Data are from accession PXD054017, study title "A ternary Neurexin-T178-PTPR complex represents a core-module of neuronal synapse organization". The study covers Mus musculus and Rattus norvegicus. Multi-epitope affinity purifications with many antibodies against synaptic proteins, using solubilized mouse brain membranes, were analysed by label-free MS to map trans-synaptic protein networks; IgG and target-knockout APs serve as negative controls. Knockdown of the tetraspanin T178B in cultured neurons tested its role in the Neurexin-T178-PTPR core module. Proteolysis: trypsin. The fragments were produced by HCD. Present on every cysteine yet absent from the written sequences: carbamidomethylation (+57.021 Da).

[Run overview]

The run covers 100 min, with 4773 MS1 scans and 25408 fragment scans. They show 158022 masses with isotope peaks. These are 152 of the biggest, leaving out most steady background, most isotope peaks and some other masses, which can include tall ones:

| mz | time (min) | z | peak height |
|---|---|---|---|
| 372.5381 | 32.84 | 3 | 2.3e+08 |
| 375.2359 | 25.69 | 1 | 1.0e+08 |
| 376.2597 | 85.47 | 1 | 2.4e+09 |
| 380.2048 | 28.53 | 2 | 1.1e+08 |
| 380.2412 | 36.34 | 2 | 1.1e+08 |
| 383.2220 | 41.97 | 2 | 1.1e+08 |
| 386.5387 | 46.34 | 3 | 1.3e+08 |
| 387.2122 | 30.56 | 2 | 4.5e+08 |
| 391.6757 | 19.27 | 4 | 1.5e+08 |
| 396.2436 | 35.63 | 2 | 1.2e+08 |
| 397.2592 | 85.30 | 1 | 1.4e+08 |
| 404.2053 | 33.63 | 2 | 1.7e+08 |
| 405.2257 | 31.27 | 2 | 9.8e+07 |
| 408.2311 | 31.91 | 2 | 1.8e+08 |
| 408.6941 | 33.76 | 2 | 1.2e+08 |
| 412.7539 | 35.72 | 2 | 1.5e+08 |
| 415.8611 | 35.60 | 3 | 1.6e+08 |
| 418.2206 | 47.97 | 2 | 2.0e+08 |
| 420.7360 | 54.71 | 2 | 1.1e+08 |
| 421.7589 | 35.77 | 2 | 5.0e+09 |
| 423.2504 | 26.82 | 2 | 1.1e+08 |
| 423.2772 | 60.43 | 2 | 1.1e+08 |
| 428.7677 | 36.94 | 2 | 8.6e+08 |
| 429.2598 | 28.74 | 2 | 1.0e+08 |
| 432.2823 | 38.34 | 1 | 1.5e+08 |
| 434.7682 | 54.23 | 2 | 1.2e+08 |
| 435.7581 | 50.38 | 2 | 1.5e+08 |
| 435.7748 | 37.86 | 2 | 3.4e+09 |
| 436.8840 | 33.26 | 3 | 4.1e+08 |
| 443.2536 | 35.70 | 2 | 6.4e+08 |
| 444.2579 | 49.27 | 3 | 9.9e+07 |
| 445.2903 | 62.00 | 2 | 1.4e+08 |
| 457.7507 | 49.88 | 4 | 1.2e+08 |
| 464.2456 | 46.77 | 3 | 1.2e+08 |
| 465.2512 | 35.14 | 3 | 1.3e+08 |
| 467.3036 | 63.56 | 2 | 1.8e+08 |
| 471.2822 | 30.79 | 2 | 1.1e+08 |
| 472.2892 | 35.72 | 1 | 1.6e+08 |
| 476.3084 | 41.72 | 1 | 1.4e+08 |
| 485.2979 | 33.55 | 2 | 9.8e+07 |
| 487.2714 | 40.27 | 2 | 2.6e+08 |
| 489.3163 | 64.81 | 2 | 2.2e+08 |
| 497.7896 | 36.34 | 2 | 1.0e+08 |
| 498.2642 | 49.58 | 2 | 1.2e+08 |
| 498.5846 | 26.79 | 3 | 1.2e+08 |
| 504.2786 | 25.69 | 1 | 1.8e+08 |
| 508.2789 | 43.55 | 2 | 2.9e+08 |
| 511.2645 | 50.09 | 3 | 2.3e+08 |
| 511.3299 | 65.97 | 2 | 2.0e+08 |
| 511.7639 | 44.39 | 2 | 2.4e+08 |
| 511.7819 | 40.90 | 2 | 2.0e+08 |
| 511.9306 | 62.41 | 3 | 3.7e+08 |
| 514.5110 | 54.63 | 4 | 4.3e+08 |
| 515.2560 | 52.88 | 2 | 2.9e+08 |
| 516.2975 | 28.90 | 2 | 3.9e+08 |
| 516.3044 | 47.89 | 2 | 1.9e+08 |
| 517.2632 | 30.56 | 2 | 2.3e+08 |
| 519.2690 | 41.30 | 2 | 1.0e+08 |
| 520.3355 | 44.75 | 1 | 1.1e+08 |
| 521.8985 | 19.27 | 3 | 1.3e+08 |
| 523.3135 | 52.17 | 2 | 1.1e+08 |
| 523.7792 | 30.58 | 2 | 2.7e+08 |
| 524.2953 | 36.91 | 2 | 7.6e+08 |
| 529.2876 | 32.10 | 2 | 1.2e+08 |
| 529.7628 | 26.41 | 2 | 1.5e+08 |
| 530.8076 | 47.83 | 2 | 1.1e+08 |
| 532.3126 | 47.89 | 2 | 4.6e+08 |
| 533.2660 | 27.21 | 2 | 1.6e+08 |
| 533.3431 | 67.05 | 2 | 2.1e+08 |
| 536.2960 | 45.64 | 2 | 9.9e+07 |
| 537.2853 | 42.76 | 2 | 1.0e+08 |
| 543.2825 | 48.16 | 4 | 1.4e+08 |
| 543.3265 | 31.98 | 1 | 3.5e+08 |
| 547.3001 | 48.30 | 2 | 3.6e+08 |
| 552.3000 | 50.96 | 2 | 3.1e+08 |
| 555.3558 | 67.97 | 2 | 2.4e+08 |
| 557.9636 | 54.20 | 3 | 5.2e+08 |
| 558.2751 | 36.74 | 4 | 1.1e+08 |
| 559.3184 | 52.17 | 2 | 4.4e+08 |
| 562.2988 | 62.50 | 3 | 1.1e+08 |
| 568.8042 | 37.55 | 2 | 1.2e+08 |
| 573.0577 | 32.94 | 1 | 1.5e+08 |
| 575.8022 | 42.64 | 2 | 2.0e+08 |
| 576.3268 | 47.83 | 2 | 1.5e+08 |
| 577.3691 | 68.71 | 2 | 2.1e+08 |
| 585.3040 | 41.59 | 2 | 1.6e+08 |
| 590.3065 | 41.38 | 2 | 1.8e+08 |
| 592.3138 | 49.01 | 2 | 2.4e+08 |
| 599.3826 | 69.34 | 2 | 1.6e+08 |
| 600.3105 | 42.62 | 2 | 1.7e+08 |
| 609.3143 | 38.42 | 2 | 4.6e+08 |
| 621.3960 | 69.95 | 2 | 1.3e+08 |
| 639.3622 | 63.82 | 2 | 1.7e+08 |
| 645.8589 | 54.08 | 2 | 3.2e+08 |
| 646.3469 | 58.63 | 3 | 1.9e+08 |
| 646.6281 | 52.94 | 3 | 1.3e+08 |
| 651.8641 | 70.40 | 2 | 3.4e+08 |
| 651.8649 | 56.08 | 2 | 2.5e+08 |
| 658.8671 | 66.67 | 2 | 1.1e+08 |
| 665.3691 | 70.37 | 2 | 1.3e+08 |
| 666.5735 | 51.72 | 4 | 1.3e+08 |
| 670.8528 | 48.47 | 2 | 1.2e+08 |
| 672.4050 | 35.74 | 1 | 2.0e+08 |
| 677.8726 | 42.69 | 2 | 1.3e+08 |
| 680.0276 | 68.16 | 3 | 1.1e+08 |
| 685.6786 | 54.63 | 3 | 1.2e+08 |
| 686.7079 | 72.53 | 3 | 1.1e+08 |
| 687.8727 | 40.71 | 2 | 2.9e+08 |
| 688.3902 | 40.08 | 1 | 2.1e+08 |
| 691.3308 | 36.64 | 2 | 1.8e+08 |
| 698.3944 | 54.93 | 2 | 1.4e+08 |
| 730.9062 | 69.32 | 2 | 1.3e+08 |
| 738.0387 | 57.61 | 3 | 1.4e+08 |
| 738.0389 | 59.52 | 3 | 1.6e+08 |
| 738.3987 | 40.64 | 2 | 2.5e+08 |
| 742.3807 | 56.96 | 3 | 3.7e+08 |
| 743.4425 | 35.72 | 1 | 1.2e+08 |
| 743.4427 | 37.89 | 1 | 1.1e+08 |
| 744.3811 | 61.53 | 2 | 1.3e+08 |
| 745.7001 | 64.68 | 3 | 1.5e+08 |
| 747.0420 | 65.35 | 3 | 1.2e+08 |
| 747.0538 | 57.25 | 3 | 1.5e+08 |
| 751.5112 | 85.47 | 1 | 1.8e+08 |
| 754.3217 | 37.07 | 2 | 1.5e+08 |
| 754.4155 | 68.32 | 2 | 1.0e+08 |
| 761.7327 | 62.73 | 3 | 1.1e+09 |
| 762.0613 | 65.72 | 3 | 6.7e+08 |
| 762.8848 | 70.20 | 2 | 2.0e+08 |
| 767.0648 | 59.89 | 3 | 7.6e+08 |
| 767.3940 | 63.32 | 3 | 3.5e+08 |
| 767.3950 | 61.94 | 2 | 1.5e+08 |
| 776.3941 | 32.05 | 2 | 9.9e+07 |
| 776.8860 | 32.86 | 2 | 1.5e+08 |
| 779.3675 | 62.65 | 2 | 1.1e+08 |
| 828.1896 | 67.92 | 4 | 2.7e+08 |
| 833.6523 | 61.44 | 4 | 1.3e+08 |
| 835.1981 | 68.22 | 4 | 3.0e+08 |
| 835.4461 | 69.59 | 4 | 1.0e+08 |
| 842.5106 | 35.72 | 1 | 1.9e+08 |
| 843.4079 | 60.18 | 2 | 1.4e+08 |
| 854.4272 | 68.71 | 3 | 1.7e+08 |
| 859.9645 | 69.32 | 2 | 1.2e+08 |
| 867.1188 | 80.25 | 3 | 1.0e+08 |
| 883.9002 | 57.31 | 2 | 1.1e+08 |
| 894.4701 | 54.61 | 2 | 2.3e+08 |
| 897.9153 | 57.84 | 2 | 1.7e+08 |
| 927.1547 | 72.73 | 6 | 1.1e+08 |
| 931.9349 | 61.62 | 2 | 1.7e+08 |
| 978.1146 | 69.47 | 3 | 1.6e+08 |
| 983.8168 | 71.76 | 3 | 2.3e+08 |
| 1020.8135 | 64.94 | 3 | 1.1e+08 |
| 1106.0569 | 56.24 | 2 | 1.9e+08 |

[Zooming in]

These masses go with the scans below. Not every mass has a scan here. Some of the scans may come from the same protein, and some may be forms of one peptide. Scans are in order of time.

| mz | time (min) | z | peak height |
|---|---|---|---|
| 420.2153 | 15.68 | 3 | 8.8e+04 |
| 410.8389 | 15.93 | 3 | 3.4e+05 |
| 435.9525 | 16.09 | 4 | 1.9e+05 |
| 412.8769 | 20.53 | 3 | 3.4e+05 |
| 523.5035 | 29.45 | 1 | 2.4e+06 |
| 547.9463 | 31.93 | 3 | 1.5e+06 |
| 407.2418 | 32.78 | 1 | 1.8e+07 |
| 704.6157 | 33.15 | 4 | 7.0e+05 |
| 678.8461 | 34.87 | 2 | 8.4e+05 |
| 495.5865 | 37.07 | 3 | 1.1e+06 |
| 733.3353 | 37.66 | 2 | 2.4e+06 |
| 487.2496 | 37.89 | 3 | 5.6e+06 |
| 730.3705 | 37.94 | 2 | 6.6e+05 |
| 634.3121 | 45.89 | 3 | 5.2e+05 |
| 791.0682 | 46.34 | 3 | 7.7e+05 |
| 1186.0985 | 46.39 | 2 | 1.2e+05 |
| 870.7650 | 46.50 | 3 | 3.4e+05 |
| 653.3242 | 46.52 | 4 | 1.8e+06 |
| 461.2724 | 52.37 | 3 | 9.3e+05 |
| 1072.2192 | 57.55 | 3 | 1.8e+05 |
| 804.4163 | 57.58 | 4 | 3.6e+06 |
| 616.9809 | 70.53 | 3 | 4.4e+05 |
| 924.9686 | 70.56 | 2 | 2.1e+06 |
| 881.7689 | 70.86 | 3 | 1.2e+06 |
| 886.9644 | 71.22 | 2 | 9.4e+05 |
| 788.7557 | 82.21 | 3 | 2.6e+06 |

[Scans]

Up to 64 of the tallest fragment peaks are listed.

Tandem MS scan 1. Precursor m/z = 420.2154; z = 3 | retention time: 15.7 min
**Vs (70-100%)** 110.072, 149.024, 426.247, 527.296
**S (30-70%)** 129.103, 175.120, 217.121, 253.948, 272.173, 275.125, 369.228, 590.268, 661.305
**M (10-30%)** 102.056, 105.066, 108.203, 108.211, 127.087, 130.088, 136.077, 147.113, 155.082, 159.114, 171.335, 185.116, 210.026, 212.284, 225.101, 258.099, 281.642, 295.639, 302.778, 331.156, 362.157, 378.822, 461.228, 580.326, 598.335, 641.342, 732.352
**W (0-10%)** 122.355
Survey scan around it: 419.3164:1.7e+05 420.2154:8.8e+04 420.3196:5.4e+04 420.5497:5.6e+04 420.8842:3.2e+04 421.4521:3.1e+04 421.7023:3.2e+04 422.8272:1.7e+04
Proposed peptides: {"HHSVEAATGPPR": "99%"}
Protein: Extracellular leucine-rich repeat and fibronectin type III domain containing 1 (Elfn1, D3ZZ44, Rattus norvegicus)
Fragment assignments: {"102.056": "immonium E", "110.072": "immonium H", "127.087": "int(GP-CO)", "155.082": "int(GP)", "175.120": "y1", "185.116": "y3²⁺", "225.101": "int(HS)", "272.173": "y2", "275.125": "b2", "295.639": "b5²⁺", "331.156": "b6²⁺", "362.157": "b3", "369.228": "y3", "426.247": "y4", "461.228": "b4", "527.296": "y5", "580.326": "y6-H2O", "590.268": "b5", "598.335": "y6", "661.305": "b6", "732.352": "b7"}

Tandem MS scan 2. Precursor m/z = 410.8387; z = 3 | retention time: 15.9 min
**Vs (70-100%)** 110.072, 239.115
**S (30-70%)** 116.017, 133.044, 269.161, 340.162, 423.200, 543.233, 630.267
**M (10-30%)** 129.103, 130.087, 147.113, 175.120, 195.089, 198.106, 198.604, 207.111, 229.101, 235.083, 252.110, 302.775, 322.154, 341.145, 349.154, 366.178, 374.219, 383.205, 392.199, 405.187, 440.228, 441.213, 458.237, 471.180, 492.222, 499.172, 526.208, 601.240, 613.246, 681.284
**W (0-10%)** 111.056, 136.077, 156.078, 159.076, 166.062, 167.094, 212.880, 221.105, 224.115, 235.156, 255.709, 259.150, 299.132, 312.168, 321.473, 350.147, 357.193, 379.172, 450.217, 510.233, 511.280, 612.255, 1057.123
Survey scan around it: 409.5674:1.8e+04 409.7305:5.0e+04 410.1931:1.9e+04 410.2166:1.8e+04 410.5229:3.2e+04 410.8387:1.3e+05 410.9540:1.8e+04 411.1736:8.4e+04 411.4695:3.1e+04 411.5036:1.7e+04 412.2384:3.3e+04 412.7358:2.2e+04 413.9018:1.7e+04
Proposed peptides: {"THTTCSCNHL": "99%"}
Protein: Adhesion G protein-coupled receptor L3 (Adgrl3, Q9Z173, Rattus norvegicus)
Fragment assignments: {"110.072": "immonium H", "111.056": "b2-H2O²⁺", "133.044": "immonium C(cam)", "221.105": "b4²⁺", "224.115": "int(NH-CO)", "239.115": "b2", "252.110": "int(NH)", "269.161": "y2", "312.168": "a3", "322.154": "b3-H2O", "340.162": "b3", "366.178": "y3-NH3", "383.205": "y3", "423.200": "b4-H2O", "441.213": "b4", "499.172": "int(SCNH)", "526.208": "y4-NH3", "543.233": "y4", "601.240": "b5", "612.255": "y5-H2O", "613.246": "y5-NH3", "630.267": "y5"}

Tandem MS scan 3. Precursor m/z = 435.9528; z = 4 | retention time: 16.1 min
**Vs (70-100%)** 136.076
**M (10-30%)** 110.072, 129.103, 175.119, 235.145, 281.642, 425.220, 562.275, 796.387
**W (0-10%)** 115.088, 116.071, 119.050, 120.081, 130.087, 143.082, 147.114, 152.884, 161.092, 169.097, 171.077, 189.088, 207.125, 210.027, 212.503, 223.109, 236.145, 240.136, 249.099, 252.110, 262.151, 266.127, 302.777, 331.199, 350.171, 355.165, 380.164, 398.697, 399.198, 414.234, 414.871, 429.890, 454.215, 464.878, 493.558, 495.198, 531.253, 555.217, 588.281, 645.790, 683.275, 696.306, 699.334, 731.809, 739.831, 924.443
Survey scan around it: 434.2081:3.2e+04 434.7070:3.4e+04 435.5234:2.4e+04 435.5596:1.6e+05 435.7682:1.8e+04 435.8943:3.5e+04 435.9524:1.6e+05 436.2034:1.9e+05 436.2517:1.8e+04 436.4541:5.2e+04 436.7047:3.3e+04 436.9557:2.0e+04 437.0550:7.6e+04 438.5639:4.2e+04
Proposed peptides: {"VYSTDNHQPHHYSR": "99%"}
Protein: Adhesion G protein-coupled receptor L3 (Adgrl3, Q9Z173, Rattus norvegicus)
Fragment assignments: {"110.072": "immonium H", "136.076": "immonium Y", "161.092": "int(ST-CO)", "171.077": "int(ST-H2O)", "175.119": "y1", "189.088": "int(ST)", "235.145": "a2", "252.110": "int(NH)", "262.151": "y2", "266.127": "int(HQ)", "281.642": "y4²⁺", "350.171": "b3", "398.697": "y6²⁺", "425.220": "y3", "454.215": "y7-NH3²⁺", "493.558": "y12³⁺", "495.198": "int(DNHQ)", "531.253": "y8²⁺", "562.275": "y4", "588.281": "y9²⁺", "645.790": "y10²⁺", "696.306": "y11²⁺", "699.334": "y5", "731.809": "b12-NH3²⁺", "739.831": "y12²⁺", "796.387": "y6", "924.443": "y7"}

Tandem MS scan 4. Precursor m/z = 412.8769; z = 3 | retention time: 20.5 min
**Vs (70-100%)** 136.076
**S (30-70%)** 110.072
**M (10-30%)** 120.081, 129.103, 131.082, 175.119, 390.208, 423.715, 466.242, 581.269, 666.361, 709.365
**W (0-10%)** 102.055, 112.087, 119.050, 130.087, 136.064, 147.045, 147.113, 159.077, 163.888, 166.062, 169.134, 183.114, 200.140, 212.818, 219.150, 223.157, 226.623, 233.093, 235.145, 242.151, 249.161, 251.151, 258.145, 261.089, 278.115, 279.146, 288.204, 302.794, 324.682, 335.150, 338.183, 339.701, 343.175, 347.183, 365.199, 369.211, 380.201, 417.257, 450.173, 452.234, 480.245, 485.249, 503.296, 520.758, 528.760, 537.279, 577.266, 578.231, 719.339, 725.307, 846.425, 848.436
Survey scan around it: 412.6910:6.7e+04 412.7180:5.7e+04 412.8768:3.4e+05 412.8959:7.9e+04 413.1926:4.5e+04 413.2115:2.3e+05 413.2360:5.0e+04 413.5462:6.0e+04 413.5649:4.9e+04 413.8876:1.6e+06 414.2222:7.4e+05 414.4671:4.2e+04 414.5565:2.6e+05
Proposed peptides: {"YNIHKDQYR": "99%"}
Protein: Regulating synaptic membrane exocytosis protein 1 (Rims1, Q9JIR4, Rattus norvegicus)
Fragment assignments: {"110.072": "immonium H", "112.087": "immonium R-NH3", "136.076": "immonium Y", "175.119": "y1", "223.157": "int(IH-CO)", "251.151": "int(IH)", "261.089": "b2-NH3", "278.115": "b2", "338.183": "y2", "423.715": "y6²⁺", "466.242": "y3", "528.760": "y8-NH3²⁺", "537.279": "y8²⁺", "581.269": "y4", "709.365": "y5", "846.425": "y6"}

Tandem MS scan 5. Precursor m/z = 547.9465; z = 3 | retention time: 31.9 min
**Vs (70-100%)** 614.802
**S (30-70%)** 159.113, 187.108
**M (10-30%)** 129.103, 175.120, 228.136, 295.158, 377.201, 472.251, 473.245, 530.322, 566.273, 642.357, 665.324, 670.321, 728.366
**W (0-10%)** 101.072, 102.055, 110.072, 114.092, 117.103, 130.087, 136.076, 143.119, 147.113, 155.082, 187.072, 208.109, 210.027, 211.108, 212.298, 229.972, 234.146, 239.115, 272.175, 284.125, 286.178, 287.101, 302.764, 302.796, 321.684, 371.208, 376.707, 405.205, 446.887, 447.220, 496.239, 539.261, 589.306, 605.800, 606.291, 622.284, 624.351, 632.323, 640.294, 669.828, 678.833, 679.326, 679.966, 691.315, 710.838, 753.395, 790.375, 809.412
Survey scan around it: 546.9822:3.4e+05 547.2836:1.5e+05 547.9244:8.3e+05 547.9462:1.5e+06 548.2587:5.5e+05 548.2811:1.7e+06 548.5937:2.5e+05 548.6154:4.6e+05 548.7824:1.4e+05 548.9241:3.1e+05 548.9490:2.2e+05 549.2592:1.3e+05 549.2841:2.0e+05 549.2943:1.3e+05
Proposed peptides: {"SVVQPGEGIADERER": "99%"}
Protein: Regulating synaptic membrane exocytosis protein 1 (Rims1, Q9JIR4, Rattus norvegicus)
Fragment assignments: {"101.072": "immonium Q", "102.055": "immonium E", "155.082": "int(PG)", "159.113": "a2", "175.120": "y1", "187.072": "int(GE)", "187.108": "b2", "228.136": "int(VQ)", "284.125": "int(PGE)", "286.178": "b3", "295.158": "y4²⁺", "473.245": "y8²⁺", "566.273": "y10²⁺", "589.306": "y4", "605.800": "y11-H2O²⁺", "606.291": "y11-NH3²⁺", "614.802": "y11²⁺", "669.828": "b13²⁺", "670.321": "y12-NH3²⁺", "678.833": "y12²⁺", "728.366": "y13²⁺"}

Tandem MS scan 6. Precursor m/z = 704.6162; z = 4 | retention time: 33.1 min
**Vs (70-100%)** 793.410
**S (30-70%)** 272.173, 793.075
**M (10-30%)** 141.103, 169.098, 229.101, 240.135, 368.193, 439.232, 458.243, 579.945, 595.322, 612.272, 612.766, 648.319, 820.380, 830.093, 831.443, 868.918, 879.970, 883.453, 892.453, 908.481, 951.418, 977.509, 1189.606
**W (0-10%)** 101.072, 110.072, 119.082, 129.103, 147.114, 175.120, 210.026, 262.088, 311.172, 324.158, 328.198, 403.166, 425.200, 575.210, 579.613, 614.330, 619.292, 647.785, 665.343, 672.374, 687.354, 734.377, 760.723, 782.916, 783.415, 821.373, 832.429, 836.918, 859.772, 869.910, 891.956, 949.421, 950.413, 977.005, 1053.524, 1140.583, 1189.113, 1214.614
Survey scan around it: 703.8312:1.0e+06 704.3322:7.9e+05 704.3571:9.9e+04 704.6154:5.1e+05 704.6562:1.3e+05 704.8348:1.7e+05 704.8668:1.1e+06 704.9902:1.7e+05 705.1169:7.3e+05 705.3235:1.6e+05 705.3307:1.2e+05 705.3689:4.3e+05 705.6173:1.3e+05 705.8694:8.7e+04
Proposed peptides: {"APAAQPPTEHGPPPPRPAPGPAEPPEPR": "99%"}
Protein: a variant or close relative of Regulating synaptic membrane exocytosis protein 1 (Rims1, Q9JIR4, Rattus norvegicus)
Fragment assignments: {"101.072": "immonium Q", "110.072": "immonium H", "141.103": "a2", "169.098": "b2", "175.120": "y1", "240.135": "b3", "272.173": "y2", "311.172": "b4", "324.158": "int(EPP)", "368.193": "int(PAAQ)", "439.232": "b5", "595.322": "y5", "760.723": "y22³⁺", "782.916": "y15²⁺", "783.415": "y15²⁺ iso1", "793.075": "y23³⁺", "793.410": "y23³⁺ iso1", "831.443": "y16²⁺", "879.970": "y17²⁺", "892.453": "y8", "908.481": "y18²⁺", "977.005": "y19²⁺", "977.509": "y19²⁺ iso1", "1140.583": "y22²⁺", "1189.113": "y23²⁺", "1189.606": "y23²⁺ iso1", "1214.614": "y12"}

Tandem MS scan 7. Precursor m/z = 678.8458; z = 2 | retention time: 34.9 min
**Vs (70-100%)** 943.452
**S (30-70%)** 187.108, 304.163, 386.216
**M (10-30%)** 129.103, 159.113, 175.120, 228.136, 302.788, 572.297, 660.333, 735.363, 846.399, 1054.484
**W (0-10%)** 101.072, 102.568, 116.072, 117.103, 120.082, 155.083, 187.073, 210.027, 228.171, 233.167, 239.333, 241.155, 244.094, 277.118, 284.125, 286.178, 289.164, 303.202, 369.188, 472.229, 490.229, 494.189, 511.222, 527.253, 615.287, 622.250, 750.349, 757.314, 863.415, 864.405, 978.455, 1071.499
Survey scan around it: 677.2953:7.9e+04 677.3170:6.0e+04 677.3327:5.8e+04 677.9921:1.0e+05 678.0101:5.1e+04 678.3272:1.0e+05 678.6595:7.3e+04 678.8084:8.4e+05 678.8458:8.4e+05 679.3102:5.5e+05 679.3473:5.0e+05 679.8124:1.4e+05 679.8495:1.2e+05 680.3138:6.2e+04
Against scan 5, this peptide measures about 285.14 Da lighter. The peaks in common include scan 5's b2, b3 and y1. Shifted by that mass, divided by the ion's charge: that scan's y4 to 304.163 (y2 here), y11²⁺ to 472.229 (y9²⁺ here).
Proposed peptides: {"SVVQPGEGIADER": "99%"}
Protein: Regulating synaptic membrane exocytosis protein 1 (Rims1, Q9JIR4, Rattus norvegicus)
Fragment assignments: {"101.072": "immonium Q", "155.083": "int(PG)", "159.113": "a2", "175.120": "y1", "187.073": "int(GE)", "187.108": "b2", "228.136": "int(VQ)", "244.094": "int(GEG)", "284.125": "int(PGE)", "286.178": "b3", "304.163": "y2", "472.229": "y9²⁺", "490.229": "y4", "527.253": "y10-H2O²⁺", "660.333": "y6", "846.399": "y8", "943.452": "y9", "1054.484": "y10-NH3"}

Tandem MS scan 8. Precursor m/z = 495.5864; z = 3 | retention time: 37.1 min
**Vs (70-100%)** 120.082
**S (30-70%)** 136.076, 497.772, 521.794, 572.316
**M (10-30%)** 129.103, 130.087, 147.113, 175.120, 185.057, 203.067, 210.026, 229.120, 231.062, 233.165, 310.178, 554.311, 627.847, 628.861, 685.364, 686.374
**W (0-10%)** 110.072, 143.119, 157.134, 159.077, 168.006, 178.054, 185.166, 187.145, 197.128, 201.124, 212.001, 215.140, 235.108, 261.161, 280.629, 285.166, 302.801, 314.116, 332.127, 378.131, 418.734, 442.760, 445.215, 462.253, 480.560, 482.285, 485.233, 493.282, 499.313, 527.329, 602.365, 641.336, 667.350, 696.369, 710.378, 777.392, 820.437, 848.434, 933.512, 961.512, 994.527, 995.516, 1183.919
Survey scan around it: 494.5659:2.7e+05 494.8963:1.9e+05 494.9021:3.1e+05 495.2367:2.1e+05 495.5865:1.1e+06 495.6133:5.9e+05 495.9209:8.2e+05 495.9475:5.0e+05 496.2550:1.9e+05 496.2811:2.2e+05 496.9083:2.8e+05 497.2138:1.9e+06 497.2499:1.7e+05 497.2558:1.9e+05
Proposed peptides: {"DDFIAGRPTTTYK": "99%"}
Protein: Adhesion G protein-coupled receptor L3 (Adgrl3, Q9Z173, Rattus norvegicus)
Fragment assignments: {"120.082": "immonium F", "129.103": "y1-H2O", "130.087": "y1-NH3", "136.076": "immonium Y", "147.113": "y1", "203.067": "a2", "231.062": "b2", "233.165": "int(FI-CO)", "261.161": "int(FI)", "285.166": "int(AGR)", "310.178": "y2", "378.131": "b3", "462.253": "y8²⁺", "497.772": "y9²⁺", "554.311": "y10²⁺", "627.847": "y11²⁺", "685.364": "y12²⁺", "710.378": "y6", "994.527": "y9"}

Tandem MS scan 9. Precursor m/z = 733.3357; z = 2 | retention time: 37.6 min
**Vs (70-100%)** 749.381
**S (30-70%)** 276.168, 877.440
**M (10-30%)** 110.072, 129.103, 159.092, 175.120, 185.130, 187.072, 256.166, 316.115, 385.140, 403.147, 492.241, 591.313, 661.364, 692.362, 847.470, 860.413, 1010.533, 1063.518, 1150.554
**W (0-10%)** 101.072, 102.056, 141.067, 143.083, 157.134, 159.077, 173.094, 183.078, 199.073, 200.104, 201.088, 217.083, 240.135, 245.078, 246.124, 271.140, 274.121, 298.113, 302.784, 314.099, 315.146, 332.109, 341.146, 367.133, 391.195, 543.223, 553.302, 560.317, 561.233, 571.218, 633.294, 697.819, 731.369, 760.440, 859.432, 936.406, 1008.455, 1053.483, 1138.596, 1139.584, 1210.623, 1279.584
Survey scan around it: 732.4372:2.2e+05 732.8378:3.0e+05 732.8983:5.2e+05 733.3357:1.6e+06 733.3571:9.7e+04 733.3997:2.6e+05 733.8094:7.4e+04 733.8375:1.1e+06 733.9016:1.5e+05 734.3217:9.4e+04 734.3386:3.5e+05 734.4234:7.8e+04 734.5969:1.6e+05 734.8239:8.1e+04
Proposed peptides: {"ADESWQGTVTDTR": "99%"}
Protein: Calsyntenin-3 (Clstn3, Q99JH7, Mus musculus)
Fragment assignments: {"101.072": "immonium Q", "102.056": "immonium E", "159.077": "a2", "159.092": "immonium W", "175.120": "y1", "187.072": "b2", "199.073": "int(ES-H2O)", "217.083": "int(ES)", "245.078": "int(DE)", "246.124": "int(SW-CO)", "274.121": "int(SW)", "276.168": "y2", "314.099": "int(DES-H2O)", "315.146": "int(WQ)", "316.115": "b3", "332.109": "int(DES)", "385.140": "b4-H2O", "391.195": "y3", "403.147": "b4", "492.241": "y4", "571.218": "b5-H2O", "591.313": "y5", "692.362": "y6", "697.819": "y12²⁺", "731.369": "y7-H2O", "749.381": "y7", "859.432": "y8-H2O", "860.413": "y8-NH3", "877.440": "y8", "1063.518": "y9", "1150.554": "y10"}
Further peaks fit a co-eluting peptide: IAAAQYSVTGSAVAR/2 at m/z 732.90, with b2 185.130, b3 256.166, y6 560.317, y7 661.364, y9 847.470, y10 1010.533, y11 1138.596

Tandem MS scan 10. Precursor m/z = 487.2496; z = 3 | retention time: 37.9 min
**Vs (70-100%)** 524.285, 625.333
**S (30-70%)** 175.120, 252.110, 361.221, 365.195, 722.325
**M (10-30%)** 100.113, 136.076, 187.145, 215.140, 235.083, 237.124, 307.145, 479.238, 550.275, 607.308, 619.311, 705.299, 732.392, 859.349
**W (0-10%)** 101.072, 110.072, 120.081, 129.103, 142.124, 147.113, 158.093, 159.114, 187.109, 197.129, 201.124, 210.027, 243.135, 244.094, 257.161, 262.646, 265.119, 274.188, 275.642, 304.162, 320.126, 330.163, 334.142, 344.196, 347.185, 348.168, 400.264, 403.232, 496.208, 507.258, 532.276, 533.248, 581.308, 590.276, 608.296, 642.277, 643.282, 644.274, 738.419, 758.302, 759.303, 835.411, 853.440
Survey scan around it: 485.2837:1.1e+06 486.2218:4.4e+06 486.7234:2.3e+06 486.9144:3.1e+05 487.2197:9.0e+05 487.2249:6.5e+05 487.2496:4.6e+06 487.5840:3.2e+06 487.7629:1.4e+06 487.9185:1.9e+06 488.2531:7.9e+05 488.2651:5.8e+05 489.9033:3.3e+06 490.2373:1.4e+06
Proposed peptides: {"NHLNAGDITYSVR": "99%"}
Protein: Adhesion G protein-coupled receptor L3 (Adgrl3, Q9Z173, Rattus norvegicus)
Fragment assignments: {"110.072": "immonium H", "136.076": "immonium Y", "158.093": "y1-NH3", "159.114": "int(SV-CO)", "175.120": "y1", "187.109": "int(SV)", "187.145": "int(IT-CO)", "197.129": "int(IT-H2O)", "215.140": "int(IT)", "235.083": "b2-NH3", "237.124": "int(TY-CO)", "244.094": "int(AGD)", "252.110": "b2", "257.161": "y2-NH3", "262.646": "y4²⁺", "265.119": "int(TY)", "274.188": "y2", "275.642": "b5²⁺", "304.162": "y5-H2O²⁺", "344.196": "y3-NH3", "347.185": "b3-H2O", "348.168": "b3-NH3", "361.221": "y3", "365.195": "b3", "479.238": "b4", "507.258": "y4-NH3", "524.285": "y4", "533.248": "b5-NH3", "550.275": "b5", "590.276": "b6-NH3", "625.333": "y5", "705.299": "b7-NH3", "722.325": "b7", "738.419": "y6", "835.411": "b8", "853.440": "y7"}

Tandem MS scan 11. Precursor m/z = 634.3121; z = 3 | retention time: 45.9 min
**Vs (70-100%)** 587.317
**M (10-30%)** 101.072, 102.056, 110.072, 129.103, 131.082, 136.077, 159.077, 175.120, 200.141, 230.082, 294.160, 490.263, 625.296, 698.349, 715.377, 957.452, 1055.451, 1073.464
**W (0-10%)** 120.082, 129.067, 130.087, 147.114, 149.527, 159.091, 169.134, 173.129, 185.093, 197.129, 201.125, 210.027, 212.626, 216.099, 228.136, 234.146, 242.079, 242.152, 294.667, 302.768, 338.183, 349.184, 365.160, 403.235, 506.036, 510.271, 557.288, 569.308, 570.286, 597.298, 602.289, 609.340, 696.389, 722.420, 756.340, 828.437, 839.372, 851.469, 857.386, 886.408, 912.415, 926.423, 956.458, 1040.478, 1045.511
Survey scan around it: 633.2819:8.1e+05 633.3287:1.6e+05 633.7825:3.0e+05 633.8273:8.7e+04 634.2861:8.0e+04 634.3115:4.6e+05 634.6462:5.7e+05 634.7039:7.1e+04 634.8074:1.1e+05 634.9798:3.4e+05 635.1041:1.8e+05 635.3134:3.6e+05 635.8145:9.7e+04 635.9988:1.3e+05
Proposed peptides: {"SAESLHMTSELQPSLDR": "99%"}
Protein: Regulating synaptic membrane exocytosis protein 1 (Rims1, Q9JIR4, Rattus norvegicus)
Fragment assignments: {"101.072": "immonium Q", "102.056": "immonium E", "110.072": "immonium H", "131.082": "a2", "159.077": "b2", "173.129": "int(SL-CO)", "175.120": "y1", "185.093": "int(PS)", "201.125": "int(SL)", "242.152": "int(LQ)", "294.160": "y5²⁺", "338.183": "int(SLH)", "349.184": "y6-H2O²⁺", "403.235": "y3", "490.263": "y4", "569.308": "y5-H2O", "570.286": "y5-NH3", "587.317": "y5", "597.298": "a6", "625.296": "b6", "698.349": "y6-NH3", "715.377": "y6", "756.340": "b7", "839.372": "b8-H2O", "857.386": "b8", "1055.451": "b10-H2O", "1073.464": "b10"}

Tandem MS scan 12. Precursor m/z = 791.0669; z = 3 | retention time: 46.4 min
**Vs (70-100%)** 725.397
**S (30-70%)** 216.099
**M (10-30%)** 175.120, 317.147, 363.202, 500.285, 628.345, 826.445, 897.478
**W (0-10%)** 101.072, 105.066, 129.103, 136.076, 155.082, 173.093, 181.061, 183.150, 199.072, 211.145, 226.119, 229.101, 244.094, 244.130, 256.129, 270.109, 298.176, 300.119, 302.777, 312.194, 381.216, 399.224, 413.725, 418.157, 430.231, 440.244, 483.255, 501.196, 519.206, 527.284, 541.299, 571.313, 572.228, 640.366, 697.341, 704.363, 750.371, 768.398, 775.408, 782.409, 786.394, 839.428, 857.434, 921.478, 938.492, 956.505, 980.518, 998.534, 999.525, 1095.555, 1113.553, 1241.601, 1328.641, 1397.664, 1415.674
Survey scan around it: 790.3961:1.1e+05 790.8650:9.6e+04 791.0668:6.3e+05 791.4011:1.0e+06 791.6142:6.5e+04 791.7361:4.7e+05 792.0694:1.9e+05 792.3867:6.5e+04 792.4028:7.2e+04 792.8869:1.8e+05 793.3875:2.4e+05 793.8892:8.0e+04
Proposed peptides: {"SQTPLSTAAVSSQDTATPGAPLDR": "99%"}
Protein: a variant or close relative of Regulating synaptic membrane exocytosis protein 1 (Rims1, Q9JIR4, Rattus norvegicus)
Fragment assignments: {"101.072": "immonium Q", "155.082": "int(PG)", "173.093": "int(TA)", "175.120": "y1", "183.150": "int(PL-CO)", "199.072": "b2-NH3", "211.145": "int(PL)", "216.099": "b2", "226.119": "int(PGA)", "244.094": "int(QD)", "244.130": "int(TAA)", "256.129": "int(TPG)", "298.176": "int(PLS)", "300.119": "b3-NH3", "312.194": "int(TPL)", "317.147": "b3", "363.202": "y7²⁺", "399.224": "int(TPLS)", "413.725": "y8²⁺", "418.157": "int(SSQD)", "440.244": "y9-H2O²⁺", "483.255": "y4-NH3", "500.285": "y4", "527.284": "b5", "541.299": "int(PLSTAA)", "571.313": "y5", "628.345": "y6", "697.341": "b7-H2O", "725.397": "y7", "768.398": "b8-H2O", "786.394": "b8", "826.445": "y8", "839.428": "b9-H2O", "857.434": "b9", "897.478": "y9", "938.492": "b10-H2O", "956.505": "b10", "980.518": "y10-H2O", "998.534": "y10", "1095.555": "y11-H2O", "1113.553": "y11", "1241.601": "y12", "1328.641": "y13", "1397.664": "y14-H2O", "1415.674": "y14"}

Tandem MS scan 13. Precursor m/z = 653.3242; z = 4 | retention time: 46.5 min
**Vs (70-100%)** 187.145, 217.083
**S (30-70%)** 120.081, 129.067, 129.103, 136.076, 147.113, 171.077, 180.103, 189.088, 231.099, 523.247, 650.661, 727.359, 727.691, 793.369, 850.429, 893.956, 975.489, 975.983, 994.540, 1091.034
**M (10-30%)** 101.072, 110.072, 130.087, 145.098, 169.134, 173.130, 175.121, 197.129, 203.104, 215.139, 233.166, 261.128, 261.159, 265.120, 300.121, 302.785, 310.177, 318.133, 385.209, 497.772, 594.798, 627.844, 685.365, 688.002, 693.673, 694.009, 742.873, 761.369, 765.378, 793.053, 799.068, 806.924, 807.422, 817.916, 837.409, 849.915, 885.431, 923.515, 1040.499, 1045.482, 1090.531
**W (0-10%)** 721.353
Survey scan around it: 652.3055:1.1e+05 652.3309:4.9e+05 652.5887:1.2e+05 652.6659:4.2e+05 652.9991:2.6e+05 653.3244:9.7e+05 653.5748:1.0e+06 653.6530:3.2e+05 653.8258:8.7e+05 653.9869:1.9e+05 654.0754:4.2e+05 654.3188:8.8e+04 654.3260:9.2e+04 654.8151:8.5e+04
Against scan 8, this peptide measures about 1125.53 Da heavier. Shared peaks include that scan's y1, y2, y9, y9²⁺, y11²⁺ and y12²⁺.
Proposed peptides: {"TDTLTEYSSKDDFIAGRPTTTYK": "99%"}
Protein: Adhesion G protein-coupled receptor L3 (Adgrl3, Q9Z173, Rattus norvegicus)
Fragment assignments: {"101.072": "int(AG-CO)", "120.081": "immonium F", "129.067": "int(AG)", "129.103": "y1-H2O", "130.087": "y1-NH3", "136.076": "immonium Y", "147.113": "y1", "187.145": "int(TL-CO)", "189.088": "a2", "197.129": "int(TL-H2O)", "203.104": "int(TT)", "215.139": "int(TL)", "217.083": "b2", "231.099": "int(TE)", "233.166": "int(FI-CO)", "261.159": "int(FI)", "265.120": "int(TY)", "300.121": "b3-H2O", "310.177": "y2", "318.133": "b3", "497.772": "y9²⁺", "627.844": "y11²⁺", "650.661": "y17³⁺", "685.365": "y12²⁺", "693.673": "y18³⁺", "694.009": "y18³⁺ iso1", "727.359": "y19³⁺", "727.691": "y19³⁺ iso1", "742.873": "y13²⁺", "806.924": "y14²⁺", "807.422": "y14²⁺ iso1", "850.429": "y15²⁺", "885.431": "y16-NH3²⁺", "893.956": "y16²⁺", "975.489": "y17²⁺", "975.983": "y17²⁺ iso1", "994.540": "y9", "1090.531": "y19²⁺"}

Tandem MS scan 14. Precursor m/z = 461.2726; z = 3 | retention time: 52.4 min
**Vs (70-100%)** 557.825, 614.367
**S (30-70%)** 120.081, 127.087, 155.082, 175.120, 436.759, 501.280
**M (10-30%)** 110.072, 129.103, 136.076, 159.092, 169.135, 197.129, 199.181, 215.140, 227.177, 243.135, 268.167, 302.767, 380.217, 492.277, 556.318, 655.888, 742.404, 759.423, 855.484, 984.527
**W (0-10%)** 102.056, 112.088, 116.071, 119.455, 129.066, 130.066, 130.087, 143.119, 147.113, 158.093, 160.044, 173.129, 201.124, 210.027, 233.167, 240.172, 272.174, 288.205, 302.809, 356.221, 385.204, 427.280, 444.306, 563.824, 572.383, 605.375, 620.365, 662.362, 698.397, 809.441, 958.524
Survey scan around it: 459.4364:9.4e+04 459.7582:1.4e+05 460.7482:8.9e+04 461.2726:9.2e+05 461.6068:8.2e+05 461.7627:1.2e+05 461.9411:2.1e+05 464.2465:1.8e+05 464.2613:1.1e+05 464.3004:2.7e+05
Proposed peptides: {"T[Dehydrated]ALLELWELRR": "85%"}
Protein: Spectrin alpha chain, non-erythrocytic 1 (Sptan1, P16546, Mus musculus)
Fragment assignments: {"102.056": "immonium E", "112.088": "immonium R-NH3", "127.087": "a2", "155.082": "b2", "158.093": "y1-NH3", "159.092": "immonium W", "175.120": "y1", "199.181": "int(LL-CO)", "215.140": "int(LE-CO)", "227.177": "int(LL)", "240.172": "a3", "243.135": "int(LE)", "268.167": "b3", "356.221": "int(LLE)", "380.217": "y5²⁺", "427.280": "y3-NH3", "436.759": "y6²⁺", "444.306": "y3", "492.277": "b5-H2O", "501.280": "y7²⁺", "556.318": "y4-NH3", "557.825": "y8²⁺", "605.375": "b6-H2O", "614.367": "y9²⁺", "742.404": "y5-NH3", "759.423": "y5", "855.484": "y6-NH3", "984.527": "y7-NH3"}

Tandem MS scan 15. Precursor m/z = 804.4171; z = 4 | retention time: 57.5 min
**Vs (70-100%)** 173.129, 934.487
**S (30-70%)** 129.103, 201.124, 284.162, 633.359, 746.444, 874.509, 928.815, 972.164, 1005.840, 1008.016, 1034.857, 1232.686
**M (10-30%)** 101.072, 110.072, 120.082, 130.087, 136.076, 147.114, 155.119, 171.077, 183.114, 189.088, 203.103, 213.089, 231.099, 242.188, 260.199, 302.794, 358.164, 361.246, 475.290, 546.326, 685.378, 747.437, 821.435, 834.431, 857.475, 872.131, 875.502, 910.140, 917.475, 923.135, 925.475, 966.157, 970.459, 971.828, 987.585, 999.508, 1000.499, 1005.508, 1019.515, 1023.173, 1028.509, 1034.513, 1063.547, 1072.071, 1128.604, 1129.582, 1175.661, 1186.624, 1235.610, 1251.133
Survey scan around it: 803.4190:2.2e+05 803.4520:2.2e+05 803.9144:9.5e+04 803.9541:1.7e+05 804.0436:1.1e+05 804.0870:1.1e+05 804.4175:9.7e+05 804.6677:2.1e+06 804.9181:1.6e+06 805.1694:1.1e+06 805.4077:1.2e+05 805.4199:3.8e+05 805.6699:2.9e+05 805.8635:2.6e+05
Proposed peptides: {"LSTEGNLEDLKFPENTGHGSTIQLSANTLK": "99%"}
Protein: Adhesion G protein-coupled receptor L3 (Adgrl3, Q9Z173, Rattus norvegicus)
Fragment assignments: {"101.072": "immonium Q", "110.072": "immonium H", "120.082": "immonium F", "129.103": "y1-H2O", "130.087": "y1-NH3", "147.114": "y1", "171.077": "int(ST-H2O)", "173.129": "a2", "183.114": "b2-H2O", "189.088": "int(ST)", "201.124": "b2", "203.103": "int(TE-CO)", "213.089": "int(TE-H2O)", "231.099": "int(TE)", "242.188": "y2-H2O", "260.199": "y2", "284.162": "b3-H2O", "358.164": "int(LED)", "361.246": "y3", "475.290": "y4", "546.326": "y5", "633.359": "y6", "685.378": "y13²⁺", "746.444": "y7", "821.435": "y16²⁺", "857.475": "y8-NH3", "874.509": "y8", "925.475": "y18-H2O²⁺", "928.815": "y26³⁺", "934.487": "y18²⁺", "971.828": "y27³⁺", "972.164": "y27³⁺ iso1", "987.585": "y9", "999.508": "y19-NH3²⁺", "1005.508": "y28³⁺", "1005.840": "y28³⁺ iso1", "1008.016": "y19²⁺", "1034.513": "y29³⁺", "1063.547": "y20-NH3²⁺", "1072.071": "y20²⁺", "1128.604": "y21²⁺", "1175.661": "y11", "1232.686": "y12"}

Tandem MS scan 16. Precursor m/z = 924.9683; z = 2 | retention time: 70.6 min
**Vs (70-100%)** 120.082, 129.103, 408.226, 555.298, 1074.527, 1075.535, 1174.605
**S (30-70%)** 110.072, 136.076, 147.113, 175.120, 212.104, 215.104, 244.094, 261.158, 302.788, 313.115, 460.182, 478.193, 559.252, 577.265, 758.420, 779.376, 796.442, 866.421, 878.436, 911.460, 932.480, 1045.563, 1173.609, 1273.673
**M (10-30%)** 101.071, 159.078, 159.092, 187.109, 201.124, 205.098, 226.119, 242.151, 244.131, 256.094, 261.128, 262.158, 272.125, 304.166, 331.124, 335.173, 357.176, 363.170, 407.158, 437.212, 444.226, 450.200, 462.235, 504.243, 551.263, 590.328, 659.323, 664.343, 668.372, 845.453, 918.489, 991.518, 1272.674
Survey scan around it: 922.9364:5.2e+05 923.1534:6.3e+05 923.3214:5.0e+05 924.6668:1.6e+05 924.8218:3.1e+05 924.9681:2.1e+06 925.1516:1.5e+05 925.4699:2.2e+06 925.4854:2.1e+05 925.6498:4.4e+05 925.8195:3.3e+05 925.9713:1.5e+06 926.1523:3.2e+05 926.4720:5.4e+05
Proposed peptides: {"VDGTGFVVYDGALFFNK": "99%"}
Protein: Adhesion G protein-coupled receptor L3 (Adgrl3, Q9Z173, Rattus norvegicus)
Fragment assignments: {"120.082": "immonium F", "129.103": "y1-H2O", "136.076": "immonium Y", "147.113": "y1", "187.109": "a2", "215.104": "b2", "242.151": "int(GAL)", "244.094": "int(DGA)", "244.131": "a3", "261.158": "y2", "272.125": "b3", "304.166": "int(GFV)", "331.124": "int(DGTG)", "357.176": "int(DGAL)", "363.170": "int(GTGF)", "407.158": "int(YDGA)", "408.226": "y3", "555.298": "y4", "559.252": "b6-H2O", "577.265": "b6", "668.372": "y5", "796.442": "y7", "866.421": "y16-H2O²⁺", "911.460": "y8", "1074.527": "y9", "1075.535": "y9 iso1", "1173.609": "y10", "1174.605": "y10 iso1", "1272.674": "y11"}

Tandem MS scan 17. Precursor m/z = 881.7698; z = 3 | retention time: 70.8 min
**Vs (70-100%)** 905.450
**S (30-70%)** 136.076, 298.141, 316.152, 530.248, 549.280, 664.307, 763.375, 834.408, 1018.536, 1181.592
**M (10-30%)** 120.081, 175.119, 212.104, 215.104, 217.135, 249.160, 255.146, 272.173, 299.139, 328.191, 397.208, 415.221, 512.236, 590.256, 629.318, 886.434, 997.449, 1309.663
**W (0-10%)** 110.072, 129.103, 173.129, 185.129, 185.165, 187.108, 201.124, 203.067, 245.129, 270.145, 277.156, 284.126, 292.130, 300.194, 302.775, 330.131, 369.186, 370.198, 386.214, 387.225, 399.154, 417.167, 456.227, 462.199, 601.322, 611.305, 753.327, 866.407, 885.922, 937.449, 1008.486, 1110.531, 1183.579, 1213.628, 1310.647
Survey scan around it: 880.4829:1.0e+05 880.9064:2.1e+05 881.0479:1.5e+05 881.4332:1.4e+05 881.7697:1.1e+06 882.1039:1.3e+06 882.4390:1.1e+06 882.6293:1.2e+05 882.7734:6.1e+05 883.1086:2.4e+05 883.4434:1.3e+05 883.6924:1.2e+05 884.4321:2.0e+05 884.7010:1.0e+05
Proposed peptides: {"DSLVDVPFPNSYQYIAAVDYNPR": "99%"}
Protein: Adhesion G protein-coupled receptor L3 (Adgrl3, Q9Z173, Rattus norvegicus)
Fragment assignments: {"120.081": "immonium F", "136.076": "immonium Y", "173.129": "int(SL-CO)", "175.119": "y1", "185.129": "int(IA)", "187.108": "int(VD-CO)", "201.124": "int(SL)", "203.067": "b2", "212.104": "int(PN)", "215.104": "int(VD)", "217.135": "int(PF-CO)", "245.129": "int(PF)", "249.160": "int(YI-CO)", "255.146": "y2-NH3", "272.173": "y2", "277.156": "int(YI)", "292.130": "int(YQ)", "298.141": "b3-H2O", "299.139": "int(PNS)", "300.194": "int(SLV)", "316.152": "b3", "328.191": "int(LVD)", "369.186": "y3-NH3", "386.214": "y3", "387.225": "a4", "397.208": "b4-H2O", "415.221": "b4", "456.227": "int(PFPN)", "462.199": "int(PNSY)", "512.236": "b5-H2O", "530.248": "b5", "549.280": "y4", "590.256": "int(PNSYQ)", "601.322": "a6", "611.305": "b6-H2O", "629.318": "b6", "664.307": "y5", "753.327": "int(PNSYQY)", "763.375": "y6", "834.408": "y7", "885.922": "y15²⁺", "905.450": "y8", "1018.536": "y9", "1181.592": "y10", "1309.663": "y11"}

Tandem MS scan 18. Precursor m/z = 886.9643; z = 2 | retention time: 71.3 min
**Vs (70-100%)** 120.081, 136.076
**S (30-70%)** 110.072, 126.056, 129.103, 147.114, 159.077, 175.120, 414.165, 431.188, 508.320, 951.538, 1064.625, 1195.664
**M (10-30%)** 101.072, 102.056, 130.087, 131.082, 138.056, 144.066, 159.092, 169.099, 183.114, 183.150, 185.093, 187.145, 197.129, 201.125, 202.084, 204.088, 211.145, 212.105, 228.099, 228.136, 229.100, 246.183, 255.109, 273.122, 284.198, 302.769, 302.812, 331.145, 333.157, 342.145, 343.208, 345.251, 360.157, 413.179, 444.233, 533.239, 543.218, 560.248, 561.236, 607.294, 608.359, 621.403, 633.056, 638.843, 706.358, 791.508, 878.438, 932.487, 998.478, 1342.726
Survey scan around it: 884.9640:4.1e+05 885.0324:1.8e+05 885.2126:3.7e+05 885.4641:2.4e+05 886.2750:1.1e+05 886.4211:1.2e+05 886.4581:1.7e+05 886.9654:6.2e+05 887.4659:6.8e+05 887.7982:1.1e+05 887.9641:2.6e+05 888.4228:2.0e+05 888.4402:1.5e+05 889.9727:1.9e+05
Proposed peptides: {"SASNAFMICGILYVVK": "99%"}
Protein: Adhesion G protein-coupled receptor L3 (Adgrl3, Q9Z173, Rattus norvegicus)
Fragment assignments: {"120.081": "immonium F", "129.103": "y1-H2O", "130.087": "y1-NH3", "131.082": "a2", "136.076": "immonium Y", "147.114": "y1", "159.077": "b2", "202.084": "int(SN)", "228.099": "b3-H2O", "246.183": "y2", "255.109": "int(ASN-H2O)", "273.122": "int(ASN)", "284.198": "int(GIL)", "331.145": "int(ICG)", "333.157": "int(NAF)", "342.145": "b4-H2O", "345.251": "y3", "360.157": "b4", "413.179": "b5-H2O", "414.165": "b5-NH3", "431.188": "b5", "444.233": "int(ICGI)", "508.320": "y4", "560.248": "b6-H2O", "561.236": "b6-NH3", "621.403": "y5", "791.508": "y7", "951.538": "y8", "1064.625": "y9", "1195.664": "y10", "1342.726": "y11"}

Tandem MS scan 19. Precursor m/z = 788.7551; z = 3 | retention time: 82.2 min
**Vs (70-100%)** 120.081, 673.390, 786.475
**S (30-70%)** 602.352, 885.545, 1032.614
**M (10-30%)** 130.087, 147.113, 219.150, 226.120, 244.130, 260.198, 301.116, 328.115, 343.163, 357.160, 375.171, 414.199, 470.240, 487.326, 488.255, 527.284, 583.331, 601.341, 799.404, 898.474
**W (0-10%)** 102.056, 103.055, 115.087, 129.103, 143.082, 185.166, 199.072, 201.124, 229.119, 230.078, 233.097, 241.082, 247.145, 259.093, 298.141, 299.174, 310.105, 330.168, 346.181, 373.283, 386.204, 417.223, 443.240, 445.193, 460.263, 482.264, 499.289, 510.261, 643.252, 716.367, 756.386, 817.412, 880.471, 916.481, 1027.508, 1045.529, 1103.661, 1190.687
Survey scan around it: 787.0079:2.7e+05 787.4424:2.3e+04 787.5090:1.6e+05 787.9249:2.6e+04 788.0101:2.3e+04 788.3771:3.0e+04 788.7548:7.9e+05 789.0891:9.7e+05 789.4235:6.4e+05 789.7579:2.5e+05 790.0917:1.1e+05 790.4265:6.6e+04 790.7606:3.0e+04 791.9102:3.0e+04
Proposed peptides: {"AATMLLDTVEESAFVLADNLLK": "99%"}
Protein: Adhesion G protein-coupled receptor L3 (Adgrl3, Q9Z173, Rattus norvegicus)
Fragment assignments: {"102.056": "immonium E", "115.087": "a2", "120.081": "immonium F", "129.103": "y1-H2O", "130.087": "y1-NH3", "143.082": "b2", "147.113": "y1", "201.124": "int(TV)", "219.150": "int(FV-CO)", "226.120": "b3-H2O", "229.119": "int(LD)", "230.078": "int(DN)", "233.097": "int(TM)", "241.082": "int(EE-H2O)", "244.130": "b3", "247.145": "int(FV)", "259.093": "int(EE)", "260.198": "y2", "301.116": "int(ADN)", "330.168": "int(LDT)", "343.163": "int(DNL)", "346.181": "int(TML)", "357.160": "b4-H2O", "373.283": "y3", "375.171": "b4", "414.199": "int(LADN)", "445.193": "int(DTVE)", "460.263": "a5", "470.240": "b5-H2O", "487.326": "y4", "488.255": "b5", "583.331": "b6-H2O", "601.341": "b6", "602.352": "y5", "673.390": "y6", "716.367": "b7", "786.475": "y7", "799.404": "b8-H2O", "817.412": "b8", "885.545": "y8", "898.474": "b9-H2O", "916.481": "b9", "1027.508": "b10-H2O", "1032.614": "y9", "1045.529": "b10", "1103.661": "y10", "1190.687": "y11"}

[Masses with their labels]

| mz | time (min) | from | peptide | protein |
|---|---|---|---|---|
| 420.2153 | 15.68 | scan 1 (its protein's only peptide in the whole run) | HHSVEAATGPPR | Elfn1 (rests on one peptide) |
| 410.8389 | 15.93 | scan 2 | THTTCSCNHL | Adgrl3 |
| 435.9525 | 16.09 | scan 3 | VYSTDNHQPHHYSR | Adgrl3 |
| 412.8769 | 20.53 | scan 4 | YNIHKDQYR | Rims1 |
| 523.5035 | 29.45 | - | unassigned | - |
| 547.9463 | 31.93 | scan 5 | SVVQPGEGIADERER | Rims1 |
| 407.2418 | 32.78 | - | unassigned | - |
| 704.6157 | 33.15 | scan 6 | APAAQPPTEHGPPPPRPAPGPAEPPEPR | a variant or close relative of Rims1 |
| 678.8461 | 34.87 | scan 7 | SVVQPGEGIADER | Rims1 |
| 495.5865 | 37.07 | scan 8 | DDFIAGRPTTTYK | Adgrl3 |
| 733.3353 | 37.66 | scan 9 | ADESWQGTVTDTR | Clstn3 |
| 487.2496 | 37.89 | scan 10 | NHLNAGDITYSVR | Adgrl3 |
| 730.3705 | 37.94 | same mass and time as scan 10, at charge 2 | NHLNAGDITYSVR | Adgrl3 |
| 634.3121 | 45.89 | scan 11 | SAESLHMTSELQPSLDR | Rims1 |
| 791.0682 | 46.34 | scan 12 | SQTPLSTAAVSSQDTATPGAPLDR | a variant or close relative of Rims1 |
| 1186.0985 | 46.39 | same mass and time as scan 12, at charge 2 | SQTPLSTAAVSSQDTATPGAPLDR | a variant or close relative of Rims1 |
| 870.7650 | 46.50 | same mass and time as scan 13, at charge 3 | TDTLTEYSSKDDFIAGRPTTTYK | Adgrl3 |
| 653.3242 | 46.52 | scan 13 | TDTLTEYSSKDDFIAGRPTTTYK | Adgrl3 |
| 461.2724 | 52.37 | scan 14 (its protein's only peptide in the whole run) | T[Dehydrated]ALLELWELRR | Sptan1 (rests on one peptide) |
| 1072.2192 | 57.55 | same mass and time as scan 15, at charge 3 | LSTEGNLEDLKFPENTGHGSTIQLSANTLK | Adgrl3 |
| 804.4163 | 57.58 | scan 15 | LSTEGNLEDLKFPENTGHGSTIQLSANTLK | Adgrl3 |
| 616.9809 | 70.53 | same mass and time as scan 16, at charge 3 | VDGTGFVVYDGALFFNK | Adgrl3 |
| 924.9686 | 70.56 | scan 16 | VDGTGFVVYDGALFFNK | Adgrl3 |
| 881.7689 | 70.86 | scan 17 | DSLVDVPFPNSYQYIAAVDYNPR | Adgrl3 |
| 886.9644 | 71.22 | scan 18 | SASNAFMICGILYVVK | Adgrl3 |
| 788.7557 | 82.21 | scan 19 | AATMLLDTVEESAFVLADNLLK | Adgrl3 |

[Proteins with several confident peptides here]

- Scans 2, 3, 8, 10, 13, 15, 16, 17, 18 and 19: 10 peptides of Adhesion G protein-coupled receptor L3 (Adgrl3, Q9Z173, Rattus norvegicus). These scans cover residues 247-269, 274-290, 377-392, 418-440, 648-660, 732-753, 771-800, 912-921 and 1415-1428 of its 1550 residues.
- Scans 4, 5, 6, 7, 11 and 12: 6 peptides of Regulating synaptic membrane exocytosis protein 1 (Rims1, Q9JIR4, Rattus norvegicus) or of its close relatives.